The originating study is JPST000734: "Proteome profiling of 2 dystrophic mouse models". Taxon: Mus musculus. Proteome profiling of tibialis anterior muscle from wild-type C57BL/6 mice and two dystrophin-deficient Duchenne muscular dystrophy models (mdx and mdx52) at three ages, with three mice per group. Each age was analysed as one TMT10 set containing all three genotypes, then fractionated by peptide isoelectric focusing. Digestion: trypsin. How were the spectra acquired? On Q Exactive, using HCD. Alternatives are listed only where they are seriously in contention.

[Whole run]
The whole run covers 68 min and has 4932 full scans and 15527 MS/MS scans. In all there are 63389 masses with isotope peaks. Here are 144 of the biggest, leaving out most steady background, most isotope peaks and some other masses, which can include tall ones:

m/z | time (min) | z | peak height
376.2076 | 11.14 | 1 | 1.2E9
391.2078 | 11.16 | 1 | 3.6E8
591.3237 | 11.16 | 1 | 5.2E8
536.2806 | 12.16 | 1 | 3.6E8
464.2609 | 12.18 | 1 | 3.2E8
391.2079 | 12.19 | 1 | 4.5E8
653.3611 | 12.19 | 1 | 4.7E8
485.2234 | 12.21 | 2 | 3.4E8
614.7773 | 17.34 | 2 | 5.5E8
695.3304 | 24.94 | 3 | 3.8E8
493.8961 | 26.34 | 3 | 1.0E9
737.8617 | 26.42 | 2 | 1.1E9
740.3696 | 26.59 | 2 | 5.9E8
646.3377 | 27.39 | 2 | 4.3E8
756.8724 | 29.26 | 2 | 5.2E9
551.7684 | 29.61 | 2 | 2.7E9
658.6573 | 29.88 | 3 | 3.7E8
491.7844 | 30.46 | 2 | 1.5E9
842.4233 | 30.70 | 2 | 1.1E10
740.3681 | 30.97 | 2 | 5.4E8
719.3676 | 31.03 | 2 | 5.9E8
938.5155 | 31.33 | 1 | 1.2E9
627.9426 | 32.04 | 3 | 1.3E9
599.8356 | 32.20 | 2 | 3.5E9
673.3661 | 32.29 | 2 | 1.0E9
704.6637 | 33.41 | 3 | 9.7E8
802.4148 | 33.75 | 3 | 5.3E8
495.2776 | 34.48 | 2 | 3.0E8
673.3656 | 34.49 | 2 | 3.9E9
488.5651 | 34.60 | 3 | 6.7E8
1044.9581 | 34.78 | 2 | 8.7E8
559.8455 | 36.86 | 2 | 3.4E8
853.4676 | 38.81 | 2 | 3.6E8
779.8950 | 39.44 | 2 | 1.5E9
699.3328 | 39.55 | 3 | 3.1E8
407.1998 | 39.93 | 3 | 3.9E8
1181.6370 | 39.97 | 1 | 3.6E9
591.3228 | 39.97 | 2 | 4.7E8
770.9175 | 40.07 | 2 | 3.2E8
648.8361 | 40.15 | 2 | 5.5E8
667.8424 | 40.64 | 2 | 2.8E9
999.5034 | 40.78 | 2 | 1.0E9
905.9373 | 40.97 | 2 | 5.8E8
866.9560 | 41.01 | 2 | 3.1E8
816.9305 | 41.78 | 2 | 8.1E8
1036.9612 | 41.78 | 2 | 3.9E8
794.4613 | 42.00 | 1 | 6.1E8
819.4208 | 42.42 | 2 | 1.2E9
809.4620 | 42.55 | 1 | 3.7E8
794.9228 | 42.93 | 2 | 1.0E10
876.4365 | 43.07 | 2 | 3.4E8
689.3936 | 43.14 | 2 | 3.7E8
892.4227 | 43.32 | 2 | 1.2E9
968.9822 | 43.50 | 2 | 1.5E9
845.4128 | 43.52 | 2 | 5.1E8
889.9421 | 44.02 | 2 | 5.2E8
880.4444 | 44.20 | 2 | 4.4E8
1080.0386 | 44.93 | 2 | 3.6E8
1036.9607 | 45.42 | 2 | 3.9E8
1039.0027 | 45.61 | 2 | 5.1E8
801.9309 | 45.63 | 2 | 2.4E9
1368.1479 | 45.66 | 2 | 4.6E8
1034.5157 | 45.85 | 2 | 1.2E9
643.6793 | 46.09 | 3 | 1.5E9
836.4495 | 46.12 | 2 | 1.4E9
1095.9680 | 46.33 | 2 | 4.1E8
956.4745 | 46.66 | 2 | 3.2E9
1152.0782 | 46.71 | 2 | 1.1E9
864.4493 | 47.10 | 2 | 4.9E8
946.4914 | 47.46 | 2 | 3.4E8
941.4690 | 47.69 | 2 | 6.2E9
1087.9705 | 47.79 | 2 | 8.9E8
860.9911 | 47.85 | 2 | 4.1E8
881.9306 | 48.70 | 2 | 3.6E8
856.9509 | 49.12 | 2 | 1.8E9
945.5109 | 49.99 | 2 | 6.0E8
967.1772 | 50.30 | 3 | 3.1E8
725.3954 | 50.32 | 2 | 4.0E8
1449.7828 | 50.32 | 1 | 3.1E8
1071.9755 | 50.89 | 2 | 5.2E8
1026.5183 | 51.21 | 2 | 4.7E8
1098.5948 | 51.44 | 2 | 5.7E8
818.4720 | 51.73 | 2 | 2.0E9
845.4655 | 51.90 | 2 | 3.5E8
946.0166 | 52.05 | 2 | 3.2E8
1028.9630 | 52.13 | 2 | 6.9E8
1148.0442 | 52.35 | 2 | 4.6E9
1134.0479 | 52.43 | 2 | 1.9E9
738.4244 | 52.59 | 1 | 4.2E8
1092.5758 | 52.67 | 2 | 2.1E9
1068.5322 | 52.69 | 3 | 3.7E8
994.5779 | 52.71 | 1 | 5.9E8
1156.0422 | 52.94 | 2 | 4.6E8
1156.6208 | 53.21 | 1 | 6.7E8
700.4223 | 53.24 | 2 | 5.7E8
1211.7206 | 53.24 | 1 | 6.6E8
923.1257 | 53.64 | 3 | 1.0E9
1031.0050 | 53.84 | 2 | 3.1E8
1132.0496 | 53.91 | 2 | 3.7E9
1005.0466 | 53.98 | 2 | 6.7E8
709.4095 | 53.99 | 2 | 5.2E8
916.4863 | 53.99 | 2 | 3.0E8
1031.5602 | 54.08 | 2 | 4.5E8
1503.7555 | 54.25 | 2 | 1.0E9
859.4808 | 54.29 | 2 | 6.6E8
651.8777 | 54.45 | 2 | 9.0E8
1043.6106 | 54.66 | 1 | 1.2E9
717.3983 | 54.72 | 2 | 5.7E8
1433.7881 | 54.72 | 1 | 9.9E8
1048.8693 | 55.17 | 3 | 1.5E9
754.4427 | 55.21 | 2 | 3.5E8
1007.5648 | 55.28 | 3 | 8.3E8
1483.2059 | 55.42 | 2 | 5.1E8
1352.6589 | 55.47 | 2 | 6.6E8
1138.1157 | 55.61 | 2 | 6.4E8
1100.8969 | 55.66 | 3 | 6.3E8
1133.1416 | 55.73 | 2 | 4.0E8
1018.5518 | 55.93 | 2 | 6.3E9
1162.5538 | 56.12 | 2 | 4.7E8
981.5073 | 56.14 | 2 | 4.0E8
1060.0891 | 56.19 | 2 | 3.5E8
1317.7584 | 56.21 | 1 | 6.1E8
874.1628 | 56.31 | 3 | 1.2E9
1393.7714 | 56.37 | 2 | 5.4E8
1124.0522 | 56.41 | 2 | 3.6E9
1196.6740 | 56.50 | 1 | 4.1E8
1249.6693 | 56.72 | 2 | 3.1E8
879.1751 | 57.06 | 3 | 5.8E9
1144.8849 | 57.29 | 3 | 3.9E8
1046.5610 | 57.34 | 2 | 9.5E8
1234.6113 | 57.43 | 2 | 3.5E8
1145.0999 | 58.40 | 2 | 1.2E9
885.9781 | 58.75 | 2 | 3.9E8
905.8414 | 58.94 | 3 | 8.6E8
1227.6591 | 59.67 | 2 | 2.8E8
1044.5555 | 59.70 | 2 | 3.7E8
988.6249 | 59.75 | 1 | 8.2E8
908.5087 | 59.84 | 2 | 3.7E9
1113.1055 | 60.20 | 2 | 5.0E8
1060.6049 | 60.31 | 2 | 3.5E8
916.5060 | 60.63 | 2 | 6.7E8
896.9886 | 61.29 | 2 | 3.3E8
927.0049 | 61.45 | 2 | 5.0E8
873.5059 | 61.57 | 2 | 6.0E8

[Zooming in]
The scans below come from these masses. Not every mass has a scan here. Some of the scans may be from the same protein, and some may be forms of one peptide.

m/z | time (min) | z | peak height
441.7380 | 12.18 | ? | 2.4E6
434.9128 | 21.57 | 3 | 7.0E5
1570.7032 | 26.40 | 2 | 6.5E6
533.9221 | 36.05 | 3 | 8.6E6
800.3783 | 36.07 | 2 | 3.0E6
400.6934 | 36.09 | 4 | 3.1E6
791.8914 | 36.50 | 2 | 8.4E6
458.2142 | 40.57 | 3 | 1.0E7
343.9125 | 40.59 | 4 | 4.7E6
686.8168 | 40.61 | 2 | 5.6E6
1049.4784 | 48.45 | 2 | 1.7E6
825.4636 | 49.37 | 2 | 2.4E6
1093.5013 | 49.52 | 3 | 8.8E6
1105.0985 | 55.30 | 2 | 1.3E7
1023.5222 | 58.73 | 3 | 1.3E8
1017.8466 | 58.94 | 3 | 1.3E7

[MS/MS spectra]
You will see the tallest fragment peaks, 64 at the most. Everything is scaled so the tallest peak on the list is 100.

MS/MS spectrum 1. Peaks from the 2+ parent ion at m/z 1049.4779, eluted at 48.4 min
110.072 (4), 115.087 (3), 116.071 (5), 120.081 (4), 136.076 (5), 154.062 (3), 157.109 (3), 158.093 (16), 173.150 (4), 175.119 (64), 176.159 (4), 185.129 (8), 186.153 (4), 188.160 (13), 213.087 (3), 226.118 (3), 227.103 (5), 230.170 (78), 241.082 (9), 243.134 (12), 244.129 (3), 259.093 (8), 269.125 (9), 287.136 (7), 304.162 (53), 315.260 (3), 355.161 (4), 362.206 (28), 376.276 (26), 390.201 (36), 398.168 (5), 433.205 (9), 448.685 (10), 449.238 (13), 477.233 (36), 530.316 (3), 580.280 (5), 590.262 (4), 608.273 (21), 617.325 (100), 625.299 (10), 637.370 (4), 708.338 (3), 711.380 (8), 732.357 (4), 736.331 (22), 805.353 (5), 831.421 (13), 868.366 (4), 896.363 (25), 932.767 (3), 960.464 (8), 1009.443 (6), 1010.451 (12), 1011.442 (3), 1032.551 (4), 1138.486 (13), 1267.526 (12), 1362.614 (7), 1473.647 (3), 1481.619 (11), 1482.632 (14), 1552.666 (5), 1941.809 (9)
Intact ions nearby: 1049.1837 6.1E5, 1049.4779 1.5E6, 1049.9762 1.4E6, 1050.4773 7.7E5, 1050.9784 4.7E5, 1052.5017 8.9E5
Peptide call: (tmt)-C(cam)SMQC(cam)LEEVDALEER
Estimated confidence: very strong
Explained peaks:
617.325: y5
230.170: tag ion
175.119: y1
304.162: y2
477.233: b2
390.201: b1
362.206: a1
896.363: b5
736.331: b4
608.273: b3
158.093: y1-NH3
1482.632: b10 iso1
1138.486: b7
449.238: a2
831.421: y7
1267.526: b8
243.134: LE internal
1481.619: b10
433.205: y3
241.082: EE-H2O internal
960.464: y8
259.093: EE internal
185.129: AL internal
287.136: y2-NH3
1362.614: y11
1009.443: b6
580.280: a3
1552.666: b11
868.366: a5
590.262: b3-H2O
732.357: y6
157.109: y1-H2O
1473.647: y12-NH3
708.338: a4

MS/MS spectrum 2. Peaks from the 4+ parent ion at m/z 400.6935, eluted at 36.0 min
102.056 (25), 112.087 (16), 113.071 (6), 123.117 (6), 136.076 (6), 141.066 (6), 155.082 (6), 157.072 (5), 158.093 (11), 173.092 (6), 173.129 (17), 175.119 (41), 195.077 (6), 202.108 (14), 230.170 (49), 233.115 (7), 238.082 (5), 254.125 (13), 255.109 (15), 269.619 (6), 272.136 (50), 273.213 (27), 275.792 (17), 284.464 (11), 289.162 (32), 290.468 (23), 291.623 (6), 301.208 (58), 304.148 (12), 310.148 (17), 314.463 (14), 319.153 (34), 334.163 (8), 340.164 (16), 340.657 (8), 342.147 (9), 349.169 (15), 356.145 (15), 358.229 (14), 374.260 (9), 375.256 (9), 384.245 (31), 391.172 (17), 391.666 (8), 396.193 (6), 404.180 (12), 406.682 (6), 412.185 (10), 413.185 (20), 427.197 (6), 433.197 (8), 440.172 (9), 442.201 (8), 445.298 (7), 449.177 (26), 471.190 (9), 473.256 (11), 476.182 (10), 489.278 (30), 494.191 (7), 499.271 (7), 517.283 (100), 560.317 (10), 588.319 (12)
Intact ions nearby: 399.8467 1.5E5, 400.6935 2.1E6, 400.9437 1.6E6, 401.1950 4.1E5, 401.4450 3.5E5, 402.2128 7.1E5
Peptide call: (tmt)-ATDAEADVASLNR plus a calcium ion in place of two protons (+37.947 Da), site not determined
Estimated confidence: strong
Explained peaks:
517.283: b3
301.208: b1
272.136: y2-NH3
230.170: tag ion
175.119: y1
289.162: y2
384.245: b2-H2O
489.278: y4
273.213: a1
102.056: imm(E)
112.087: imm(R-NH3)
588.319: b4
158.093: y1-NH3
560.317: y5
374.260: a2
433.197: y8-H2O 2+
442.201: y8 2+
499.271: b3-H2O
406.682: y7 2+
396.193: prec-H2O 4+

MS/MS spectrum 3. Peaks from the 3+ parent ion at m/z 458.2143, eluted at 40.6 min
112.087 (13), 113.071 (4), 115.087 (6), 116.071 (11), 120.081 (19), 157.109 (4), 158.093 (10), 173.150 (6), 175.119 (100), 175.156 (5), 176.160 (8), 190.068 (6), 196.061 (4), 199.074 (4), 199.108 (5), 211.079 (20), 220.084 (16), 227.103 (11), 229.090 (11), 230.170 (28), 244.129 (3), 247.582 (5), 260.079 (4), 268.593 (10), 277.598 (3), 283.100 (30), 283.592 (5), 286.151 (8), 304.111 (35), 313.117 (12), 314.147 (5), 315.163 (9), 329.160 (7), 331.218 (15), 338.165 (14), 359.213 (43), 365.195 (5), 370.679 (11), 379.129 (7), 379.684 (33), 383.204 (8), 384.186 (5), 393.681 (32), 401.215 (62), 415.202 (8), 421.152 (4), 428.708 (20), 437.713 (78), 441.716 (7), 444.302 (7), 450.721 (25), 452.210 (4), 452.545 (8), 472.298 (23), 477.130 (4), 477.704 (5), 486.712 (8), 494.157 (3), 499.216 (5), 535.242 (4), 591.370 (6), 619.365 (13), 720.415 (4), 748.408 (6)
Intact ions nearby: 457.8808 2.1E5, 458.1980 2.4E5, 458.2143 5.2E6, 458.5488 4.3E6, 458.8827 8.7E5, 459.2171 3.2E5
Peptide call: unknown

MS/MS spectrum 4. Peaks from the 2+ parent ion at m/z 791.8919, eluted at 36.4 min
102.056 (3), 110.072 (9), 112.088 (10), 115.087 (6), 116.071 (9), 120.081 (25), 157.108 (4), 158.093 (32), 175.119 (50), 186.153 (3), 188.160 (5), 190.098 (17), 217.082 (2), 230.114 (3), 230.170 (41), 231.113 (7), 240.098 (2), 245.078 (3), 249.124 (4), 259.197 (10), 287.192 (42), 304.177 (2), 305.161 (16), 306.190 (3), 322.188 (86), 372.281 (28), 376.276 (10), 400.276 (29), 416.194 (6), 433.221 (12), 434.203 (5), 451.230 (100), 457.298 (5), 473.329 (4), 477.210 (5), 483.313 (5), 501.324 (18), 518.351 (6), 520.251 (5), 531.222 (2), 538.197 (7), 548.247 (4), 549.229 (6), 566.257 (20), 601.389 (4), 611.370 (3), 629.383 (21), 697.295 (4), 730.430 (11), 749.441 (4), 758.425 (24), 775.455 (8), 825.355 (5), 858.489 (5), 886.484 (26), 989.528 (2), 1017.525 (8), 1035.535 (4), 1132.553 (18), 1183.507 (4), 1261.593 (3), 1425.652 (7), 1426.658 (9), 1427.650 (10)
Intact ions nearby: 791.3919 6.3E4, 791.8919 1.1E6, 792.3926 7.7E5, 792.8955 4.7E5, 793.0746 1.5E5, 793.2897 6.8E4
Peptide call: (tmt)-GITQEQMN(deam)EFR
Estimated confidence: very strong
Explained peaks:
451.230: y3
322.188: y2
175.119: y1
287.192: b1
230.170: tag ion
158.093: y1-NH3
400.276: b2
372.281: a2
886.484: b6
120.081: imm(F)
758.425: b5
629.383: b4
566.257: y4
501.324: b3
1132.553: b8
305.161: y2-NH3
433.221: y3-H2O
730.430: a5
259.197: a1
112.088: imm(R-NH3)
1017.525: b7
549.229: y4-NH3
434.203: y3-NH3
483.313: b3-H2O
858.489: a6
825.355: y6
697.295: y5
548.247: y4-H2O
1183.507: y9
601.389: a4
157.108: y1-H2O
473.329: a3
611.370: b4-H2O
102.056: imm(E)
1261.593: b9
230.114: TQ internal
245.078: N(deam)E internal
217.082: N(deam)E-CO internal
989.528: a7
304.177: y2-H2O

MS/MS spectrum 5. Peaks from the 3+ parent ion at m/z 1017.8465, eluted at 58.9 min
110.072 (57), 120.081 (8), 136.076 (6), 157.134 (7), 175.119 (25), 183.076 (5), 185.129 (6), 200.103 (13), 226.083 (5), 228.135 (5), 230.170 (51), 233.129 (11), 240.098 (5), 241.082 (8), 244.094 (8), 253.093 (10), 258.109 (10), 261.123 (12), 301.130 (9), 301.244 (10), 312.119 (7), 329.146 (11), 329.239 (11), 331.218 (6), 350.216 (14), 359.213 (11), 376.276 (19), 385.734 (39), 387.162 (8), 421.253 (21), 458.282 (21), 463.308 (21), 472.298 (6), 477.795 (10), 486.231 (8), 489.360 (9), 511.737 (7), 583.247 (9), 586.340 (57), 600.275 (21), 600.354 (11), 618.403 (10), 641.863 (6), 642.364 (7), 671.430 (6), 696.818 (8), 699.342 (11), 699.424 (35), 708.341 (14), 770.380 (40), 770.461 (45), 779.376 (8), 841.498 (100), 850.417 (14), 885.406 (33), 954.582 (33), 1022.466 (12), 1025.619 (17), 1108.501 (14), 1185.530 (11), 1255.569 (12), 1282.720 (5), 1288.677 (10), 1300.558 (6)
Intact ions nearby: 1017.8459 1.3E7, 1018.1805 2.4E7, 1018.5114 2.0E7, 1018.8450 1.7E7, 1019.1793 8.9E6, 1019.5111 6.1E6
Peptide call: (tmt)-VEQIAAIAQELNELDYHDAVNVN(-nh3)DR
Estimated confidence: weak
Next best: (tmt)-VEQIAAIAQELNELDYHDAVN(-nh3)VNDR - very weak
Explained peaks (first sequence):
841.498: b6
586.340: b3
110.072: imm(H)
230.170: tag ion
770.461: b5
770.380: y7
699.424: b4
954.582: b7
885.406: y8
175.119: y1
600.275: y5
458.282: b2
1025.619: b8
200.103: AQ internal
1022.466: y9
329.239: b1
1185.530: y10
329.146: AQE internal
699.342: y6
258.109: EQ internal
253.093: HD internal
301.244: a1
301.130: YH internal
583.247: y5-NH3
244.094: NE internal
486.231: y4
387.162: y3
157.134: IA-CO internal
511.737: y9 2+
312.119: VN(-nh3)D internal
136.076: imm(Y)
1300.558: y11
185.129: IA internal
671.430: a4
228.135: LN internal
226.083: NE-H2O internal
240.098: EQ-H2O internal
1282.720: b10

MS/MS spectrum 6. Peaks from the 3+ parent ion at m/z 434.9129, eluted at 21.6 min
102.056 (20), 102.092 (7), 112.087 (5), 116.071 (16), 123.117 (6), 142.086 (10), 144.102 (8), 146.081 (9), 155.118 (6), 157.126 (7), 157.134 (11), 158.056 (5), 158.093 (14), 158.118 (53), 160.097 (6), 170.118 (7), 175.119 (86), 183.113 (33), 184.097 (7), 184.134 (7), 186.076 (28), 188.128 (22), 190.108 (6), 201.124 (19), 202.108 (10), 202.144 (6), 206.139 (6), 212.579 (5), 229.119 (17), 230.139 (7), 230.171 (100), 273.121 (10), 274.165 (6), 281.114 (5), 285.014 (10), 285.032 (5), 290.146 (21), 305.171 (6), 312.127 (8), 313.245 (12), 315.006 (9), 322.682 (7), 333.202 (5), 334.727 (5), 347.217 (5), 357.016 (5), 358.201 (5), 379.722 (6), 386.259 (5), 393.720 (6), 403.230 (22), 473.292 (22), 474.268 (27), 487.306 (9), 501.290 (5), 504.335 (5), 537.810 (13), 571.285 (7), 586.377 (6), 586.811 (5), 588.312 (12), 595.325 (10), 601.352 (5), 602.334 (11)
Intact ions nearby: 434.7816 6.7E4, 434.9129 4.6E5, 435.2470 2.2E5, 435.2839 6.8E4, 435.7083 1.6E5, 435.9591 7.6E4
Peptide call: LDK(tmt)ENAIDR
Estimated confidence: weak
Next best: LDK(tmt)ENALDR - weak
Explained peaks (first sequence):
230.171: tag ion
175.119: y1
474.268: y4
403.230: y3
290.146: y2
102.056: imm(E)
201.124: a2
229.119: b2
158.093: y1-NH3
537.810: y7 2+
588.312: y5
602.334: DK(tmt)E internal
273.121: y2-NH3
595.325: y8 2+
571.285: y5-NH3
586.377: b3
112.087: imm(R-NH3)
586.811: y8-NH3 2+
601.352: K(tmt)EN internal

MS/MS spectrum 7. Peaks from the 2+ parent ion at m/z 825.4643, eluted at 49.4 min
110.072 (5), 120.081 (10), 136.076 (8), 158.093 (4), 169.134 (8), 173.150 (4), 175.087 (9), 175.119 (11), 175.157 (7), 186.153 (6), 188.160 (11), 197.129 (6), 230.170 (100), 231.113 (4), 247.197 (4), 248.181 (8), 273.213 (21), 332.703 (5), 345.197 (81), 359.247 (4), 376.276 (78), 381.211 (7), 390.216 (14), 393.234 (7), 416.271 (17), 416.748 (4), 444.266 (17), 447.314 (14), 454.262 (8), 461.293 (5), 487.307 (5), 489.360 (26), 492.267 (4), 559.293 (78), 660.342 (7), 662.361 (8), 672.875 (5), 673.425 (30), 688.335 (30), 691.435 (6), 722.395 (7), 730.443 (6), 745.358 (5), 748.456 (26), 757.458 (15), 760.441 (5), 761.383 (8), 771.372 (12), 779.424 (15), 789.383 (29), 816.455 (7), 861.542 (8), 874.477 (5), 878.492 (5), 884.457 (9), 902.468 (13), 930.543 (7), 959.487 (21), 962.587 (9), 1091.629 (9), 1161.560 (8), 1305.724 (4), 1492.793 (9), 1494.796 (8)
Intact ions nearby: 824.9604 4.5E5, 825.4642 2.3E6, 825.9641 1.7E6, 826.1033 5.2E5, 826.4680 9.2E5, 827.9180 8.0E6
Peptide call: (tmt)-DVDETIGW(ox)IK(tmt)
Estimated confidence: strong
Explained peaks:
230.170: tag ion
345.197: b1
559.293: b3
376.276: y1
673.425: y3-H2O
688.335: b4
789.383: b5
748.456: y4
489.360: y2
959.487: b7
444.266: b2
416.271: a2
902.468: b6
771.372: b5-H2O
1091.629: y7
962.587: y6
884.457: b6-H2O
761.383: a5
861.542: y5
1161.560: b8
660.342: a4
816.455: prec-H2O 2+
691.435: y3
730.443: y4-H2O
874.477: a6
359.247: y1-NH3
1305.724: y9

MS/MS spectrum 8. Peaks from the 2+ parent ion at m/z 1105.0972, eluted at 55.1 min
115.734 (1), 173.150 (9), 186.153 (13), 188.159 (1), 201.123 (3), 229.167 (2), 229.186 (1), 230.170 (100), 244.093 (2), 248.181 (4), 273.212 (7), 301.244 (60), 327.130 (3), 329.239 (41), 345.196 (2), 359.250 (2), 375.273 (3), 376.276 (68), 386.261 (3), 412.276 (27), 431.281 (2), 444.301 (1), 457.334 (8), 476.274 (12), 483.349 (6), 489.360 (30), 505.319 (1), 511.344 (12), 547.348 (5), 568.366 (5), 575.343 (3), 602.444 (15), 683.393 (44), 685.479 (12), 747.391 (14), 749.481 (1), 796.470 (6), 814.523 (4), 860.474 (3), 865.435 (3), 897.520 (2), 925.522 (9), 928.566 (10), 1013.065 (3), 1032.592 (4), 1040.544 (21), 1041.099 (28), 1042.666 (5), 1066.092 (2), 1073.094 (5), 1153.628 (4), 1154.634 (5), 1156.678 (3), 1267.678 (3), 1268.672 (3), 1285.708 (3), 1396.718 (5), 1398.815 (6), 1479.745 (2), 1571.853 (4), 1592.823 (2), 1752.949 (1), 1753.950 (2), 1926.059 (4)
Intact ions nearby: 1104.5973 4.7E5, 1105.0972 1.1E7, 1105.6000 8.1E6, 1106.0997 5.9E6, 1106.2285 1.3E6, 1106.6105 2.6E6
Peptide call: (tmt)-VM(ox)VGDLEDINEM(ox)IIK(tmt)
Estimated confidence: very strong
Explained peaks:
230.170: tag ion
376.276: y1
301.244: a1
683.393: b5-CH4SO
329.239: b1
489.360: y2
412.276: b2-CH4SO
1040.544: b8-CH4SO
602.444: y3
747.391: b5
476.274: b2
685.479: y4-CH4SO
511.344: b3-CH4SO
928.566: y6-CH4SO
925.522: b7-CH4SO
1396.718: b11-CH4SO
1073.094: prec-CH4SO 2+
568.366: b4-CH4SO
1154.634: b9-CH4SO iso1
547.348: a3
1153.628: b9-CH4SO
814.523: y5-CH4SO
860.474: b6
1268.672: b10-CH4SO iso1
575.343: b3
1267.678: b10-CH4SO
1156.678: y8-CH4SO
359.250: y1-NH3
749.481: y4

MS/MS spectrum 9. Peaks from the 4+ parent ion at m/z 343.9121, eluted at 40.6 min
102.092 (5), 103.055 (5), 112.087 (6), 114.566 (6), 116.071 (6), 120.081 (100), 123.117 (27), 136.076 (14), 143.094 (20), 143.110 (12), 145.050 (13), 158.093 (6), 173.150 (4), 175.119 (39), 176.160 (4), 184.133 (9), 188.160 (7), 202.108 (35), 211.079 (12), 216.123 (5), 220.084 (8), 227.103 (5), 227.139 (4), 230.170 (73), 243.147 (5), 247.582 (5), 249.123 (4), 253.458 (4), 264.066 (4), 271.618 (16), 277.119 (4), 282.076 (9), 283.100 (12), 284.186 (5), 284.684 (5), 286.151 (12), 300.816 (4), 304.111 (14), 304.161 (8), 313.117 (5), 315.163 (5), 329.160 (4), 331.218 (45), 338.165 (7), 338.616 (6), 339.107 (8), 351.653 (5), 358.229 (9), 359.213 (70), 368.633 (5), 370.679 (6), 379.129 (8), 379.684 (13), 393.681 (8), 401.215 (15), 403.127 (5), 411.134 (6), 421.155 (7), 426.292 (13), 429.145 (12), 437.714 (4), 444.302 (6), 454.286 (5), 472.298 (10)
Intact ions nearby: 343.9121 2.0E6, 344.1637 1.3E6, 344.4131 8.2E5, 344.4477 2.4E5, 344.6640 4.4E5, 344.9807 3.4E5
Peptide call: (tmt)-ELFEADPER and a calcium ion in place of two protons (+37.947 Da), position not fixed by the fragments
Estimated confidence: strong
Explained peaks:
120.081: imm(F)
230.170: tag ion
359.213: b1
331.218: a1
175.119: y1
401.215: y3
304.111: y5-H2O 2+
286.151: y2-H2O
472.298: b2
304.161: y2
112.087: imm(R-NH3)
158.093: y1-NH3
444.302: a2
313.117: y5 2+
454.286: b2-H2O
227.103: PE internal
368.633: y6-H2O 2+
277.119: FE internal
249.123: FE-CO internal

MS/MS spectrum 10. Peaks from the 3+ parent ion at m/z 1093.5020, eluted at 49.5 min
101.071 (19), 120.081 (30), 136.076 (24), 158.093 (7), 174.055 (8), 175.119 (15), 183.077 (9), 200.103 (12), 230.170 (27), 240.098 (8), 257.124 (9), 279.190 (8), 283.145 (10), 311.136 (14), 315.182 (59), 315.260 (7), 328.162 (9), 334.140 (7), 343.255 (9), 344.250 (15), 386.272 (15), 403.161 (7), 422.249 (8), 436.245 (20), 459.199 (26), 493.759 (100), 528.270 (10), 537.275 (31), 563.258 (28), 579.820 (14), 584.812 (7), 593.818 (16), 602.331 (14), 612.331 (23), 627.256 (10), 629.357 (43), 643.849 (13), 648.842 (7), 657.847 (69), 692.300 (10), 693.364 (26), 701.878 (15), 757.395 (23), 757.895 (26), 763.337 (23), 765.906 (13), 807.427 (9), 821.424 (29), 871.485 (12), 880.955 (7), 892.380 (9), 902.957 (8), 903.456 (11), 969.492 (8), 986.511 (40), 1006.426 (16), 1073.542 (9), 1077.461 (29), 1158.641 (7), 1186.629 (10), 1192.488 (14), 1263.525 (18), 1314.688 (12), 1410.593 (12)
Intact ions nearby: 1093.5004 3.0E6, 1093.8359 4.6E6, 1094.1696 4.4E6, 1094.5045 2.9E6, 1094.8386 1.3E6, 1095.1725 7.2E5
Peptide call: (tmt)-RQDLEDSLQAQQYFADANEAESW(diox)M(ox)R
Estimated confidence: strong
Explained peaks:
493.759: b6 2+
657.847: b9 2+
315.182: b3 2+
629.357: b3
986.511: b6
537.275: b7 2+
120.081: imm(F)
1077.461: y9-CH4SO
821.424: b12 2+
563.258: y4-CH4SO
230.170: tag ion
757.895: b11 2+ iso1
693.364: b10 2+
136.076: imm(Y)
612.331: b3-NH3
763.337: y6-CH4SO
757.395: b11 2+
436.245: b5 2+
101.071: imm(Q)
1263.525: y11-CH4SO
593.818: b8 2+
1006.426: y8-CH4SO
175.119: y1
386.272: b1
1192.488: y10-CH4SO
200.103: QA internal
1314.688: b9
1410.593: y12-CH4SO
871.485: b5
903.456: b13 2+ iso1
692.300: y5-CH4SO
528.270: b7-H2O 2+
627.256: y4
1186.629: b8
1073.542: b7
892.380: y7-CH4SO
328.162: QAQ internal
257.124: QQ internal
902.957: b13 2+
969.492: b6-NH3
334.140: FAD internal
648.842: b9-H2O 2+
158.093: y1-NH3
584.812: b8-H2O 2+

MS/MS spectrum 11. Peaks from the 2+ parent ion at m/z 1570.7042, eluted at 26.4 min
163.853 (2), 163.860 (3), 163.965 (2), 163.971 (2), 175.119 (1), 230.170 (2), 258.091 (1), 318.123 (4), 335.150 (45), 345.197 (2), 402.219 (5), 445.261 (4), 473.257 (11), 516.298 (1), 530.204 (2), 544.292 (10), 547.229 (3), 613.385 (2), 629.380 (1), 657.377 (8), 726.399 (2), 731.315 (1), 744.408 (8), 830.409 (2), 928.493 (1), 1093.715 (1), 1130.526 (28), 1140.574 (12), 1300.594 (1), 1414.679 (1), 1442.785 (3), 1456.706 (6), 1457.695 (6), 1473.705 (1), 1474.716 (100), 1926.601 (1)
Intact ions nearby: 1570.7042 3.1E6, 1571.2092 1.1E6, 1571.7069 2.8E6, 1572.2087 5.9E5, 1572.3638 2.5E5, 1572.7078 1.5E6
Peptide call: unassigned

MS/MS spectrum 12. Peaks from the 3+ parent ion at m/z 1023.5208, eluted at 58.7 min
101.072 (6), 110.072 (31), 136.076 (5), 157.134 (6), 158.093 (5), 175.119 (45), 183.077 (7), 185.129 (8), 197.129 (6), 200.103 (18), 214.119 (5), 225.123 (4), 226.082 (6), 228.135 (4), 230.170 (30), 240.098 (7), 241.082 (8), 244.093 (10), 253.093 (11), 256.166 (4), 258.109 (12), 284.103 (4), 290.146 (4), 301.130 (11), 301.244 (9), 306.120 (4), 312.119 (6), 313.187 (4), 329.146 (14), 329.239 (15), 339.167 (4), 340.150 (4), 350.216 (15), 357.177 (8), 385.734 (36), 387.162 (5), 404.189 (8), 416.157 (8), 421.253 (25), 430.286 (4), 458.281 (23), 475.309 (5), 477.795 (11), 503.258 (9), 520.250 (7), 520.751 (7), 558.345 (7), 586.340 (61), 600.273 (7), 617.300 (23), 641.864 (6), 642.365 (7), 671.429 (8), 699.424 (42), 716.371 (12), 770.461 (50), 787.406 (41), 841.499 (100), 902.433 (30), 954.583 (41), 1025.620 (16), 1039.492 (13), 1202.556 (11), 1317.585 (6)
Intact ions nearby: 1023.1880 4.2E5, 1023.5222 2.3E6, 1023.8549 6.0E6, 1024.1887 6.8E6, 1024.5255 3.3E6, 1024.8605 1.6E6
Peptide call: (tmt)-VEQIAAIAQELNELDYHDAVNVNDR
Estimated confidence: very strong
Explained peaks:
841.499: b6
586.340: b3
770.461: b5
175.119: y1
699.424: b4
954.583: b7
787.406: y7
110.072: imm(H)
230.170: tag ion
902.433: y8
458.281: b2
617.300: y5
200.103: AQ internal
1025.620: b8
329.239: b1
329.146: AQE internal
1039.492: y9
716.371: y6
258.109: EQ internal
1202.556: y10
301.130: YH internal
253.093: HD internal
244.093: NE internal
503.258: y4
301.244: a1
404.189: y3
416.157: DYH internal
671.429: a4
185.129: IA internal
357.177: ELN internal
558.345: a3
520.751: y9 2+ iso1
240.098: EQ-H2O internal
600.273: y5-NH3
520.250: y9 2+
1317.585: y11
101.072: imm(Q)
226.082: NE-H2O internal
157.134: IA-CO internal
387.162: y3-NH3
158.093: y1-NH3
136.076: imm(Y)
214.119: VN internal
313.187: QIA internal
339.167: ELN-H2O internal
228.135: LN internal
430.286: a2
290.146: y2
256.166: IAA internal

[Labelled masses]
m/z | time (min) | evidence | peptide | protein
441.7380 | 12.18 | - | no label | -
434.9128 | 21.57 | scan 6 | LDK(tmt)ENAIDR (I or L uncertain) | Tpm1 (or a close relative)
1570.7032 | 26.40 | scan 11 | no label | -
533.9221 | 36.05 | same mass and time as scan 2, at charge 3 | (tmt)-ATDAEADVASLNR plus a calcium ion in place of two protons (+37.947 Da), site not determined | Tpm1 (or a close relative)
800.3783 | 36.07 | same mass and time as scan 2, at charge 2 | (tmt)-ATDAEADVASLNR with a calcium ion in place of two protons (+37.947 Da); the site is not settled | Tpm1 (or a close relative)
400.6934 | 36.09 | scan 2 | (tmt)-ATDAEADVASLNR and a calcium ion in place of two protons (+37.947 Da), position not fixed by the fragments | Tpm1 (or a close relative)
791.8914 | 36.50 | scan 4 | (tmt)-GITQEQMN(deam)EFR | Actn2
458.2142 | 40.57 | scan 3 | no label | -
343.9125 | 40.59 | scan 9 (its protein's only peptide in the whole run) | (tmt)-ELFEADPER with a calcium ion in place of two protons (+37.947 Da) (unlocalised) | Gpi (rests on one peptide)
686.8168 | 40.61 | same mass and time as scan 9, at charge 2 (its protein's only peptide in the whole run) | (tmt)-ELFEADPER, carrying a calcium ion in place of two protons (+37.947 Da) at an undetermined site | Gpi (rests on one peptide)
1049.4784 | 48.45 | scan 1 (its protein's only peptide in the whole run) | (tmt)-C(cam)SMQC(cam)LEEVDALEER | Tpmt (rests on one peptide)
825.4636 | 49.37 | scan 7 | (tmt)-DVDETIGW(ox)IK(tmt) | Sptan1
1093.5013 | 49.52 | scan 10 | (tmt)-RQDLEDSLQAQQYFADANEAESW(diox)M(ox)R | Sptan1
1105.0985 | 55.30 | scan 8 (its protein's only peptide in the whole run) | (tmt)-VM(ox)VGDLEDINEM(ox)IIK(tmt) | Dmd (rests on one peptide)
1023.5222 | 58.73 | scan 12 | (tmt)-VEQIAAIAQELNELDYHDAVNVNDR | Actn2
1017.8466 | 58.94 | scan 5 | (tmt)-VEQIAAIAQELNELDYHDAVNVN(-nh3)DR (uncertain) | Actn2, if the peptide is right

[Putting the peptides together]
- Scans 2 and 6: 2 peptides of Tropomyosin alpha-1 chain (Tpm1, P58771). These scans cover residues 13-21 and 78-90 of its 284 residues. Each could also come from a close relative.
- Scans 4 and 12: 2 peptides of Alpha-actinin-2 (Actn2, Q9JI91). These scans cover residues 458-482 and 749-759 of its 894 residues. Scan 5 may belong here too.
- Scans 7 and 10: 2 peptides of Spectrin alpha chain, non-erythrocytic 1 (Sptan1, P16546). These scans cover residues 263-272 and 883-907 of its 2472 residues.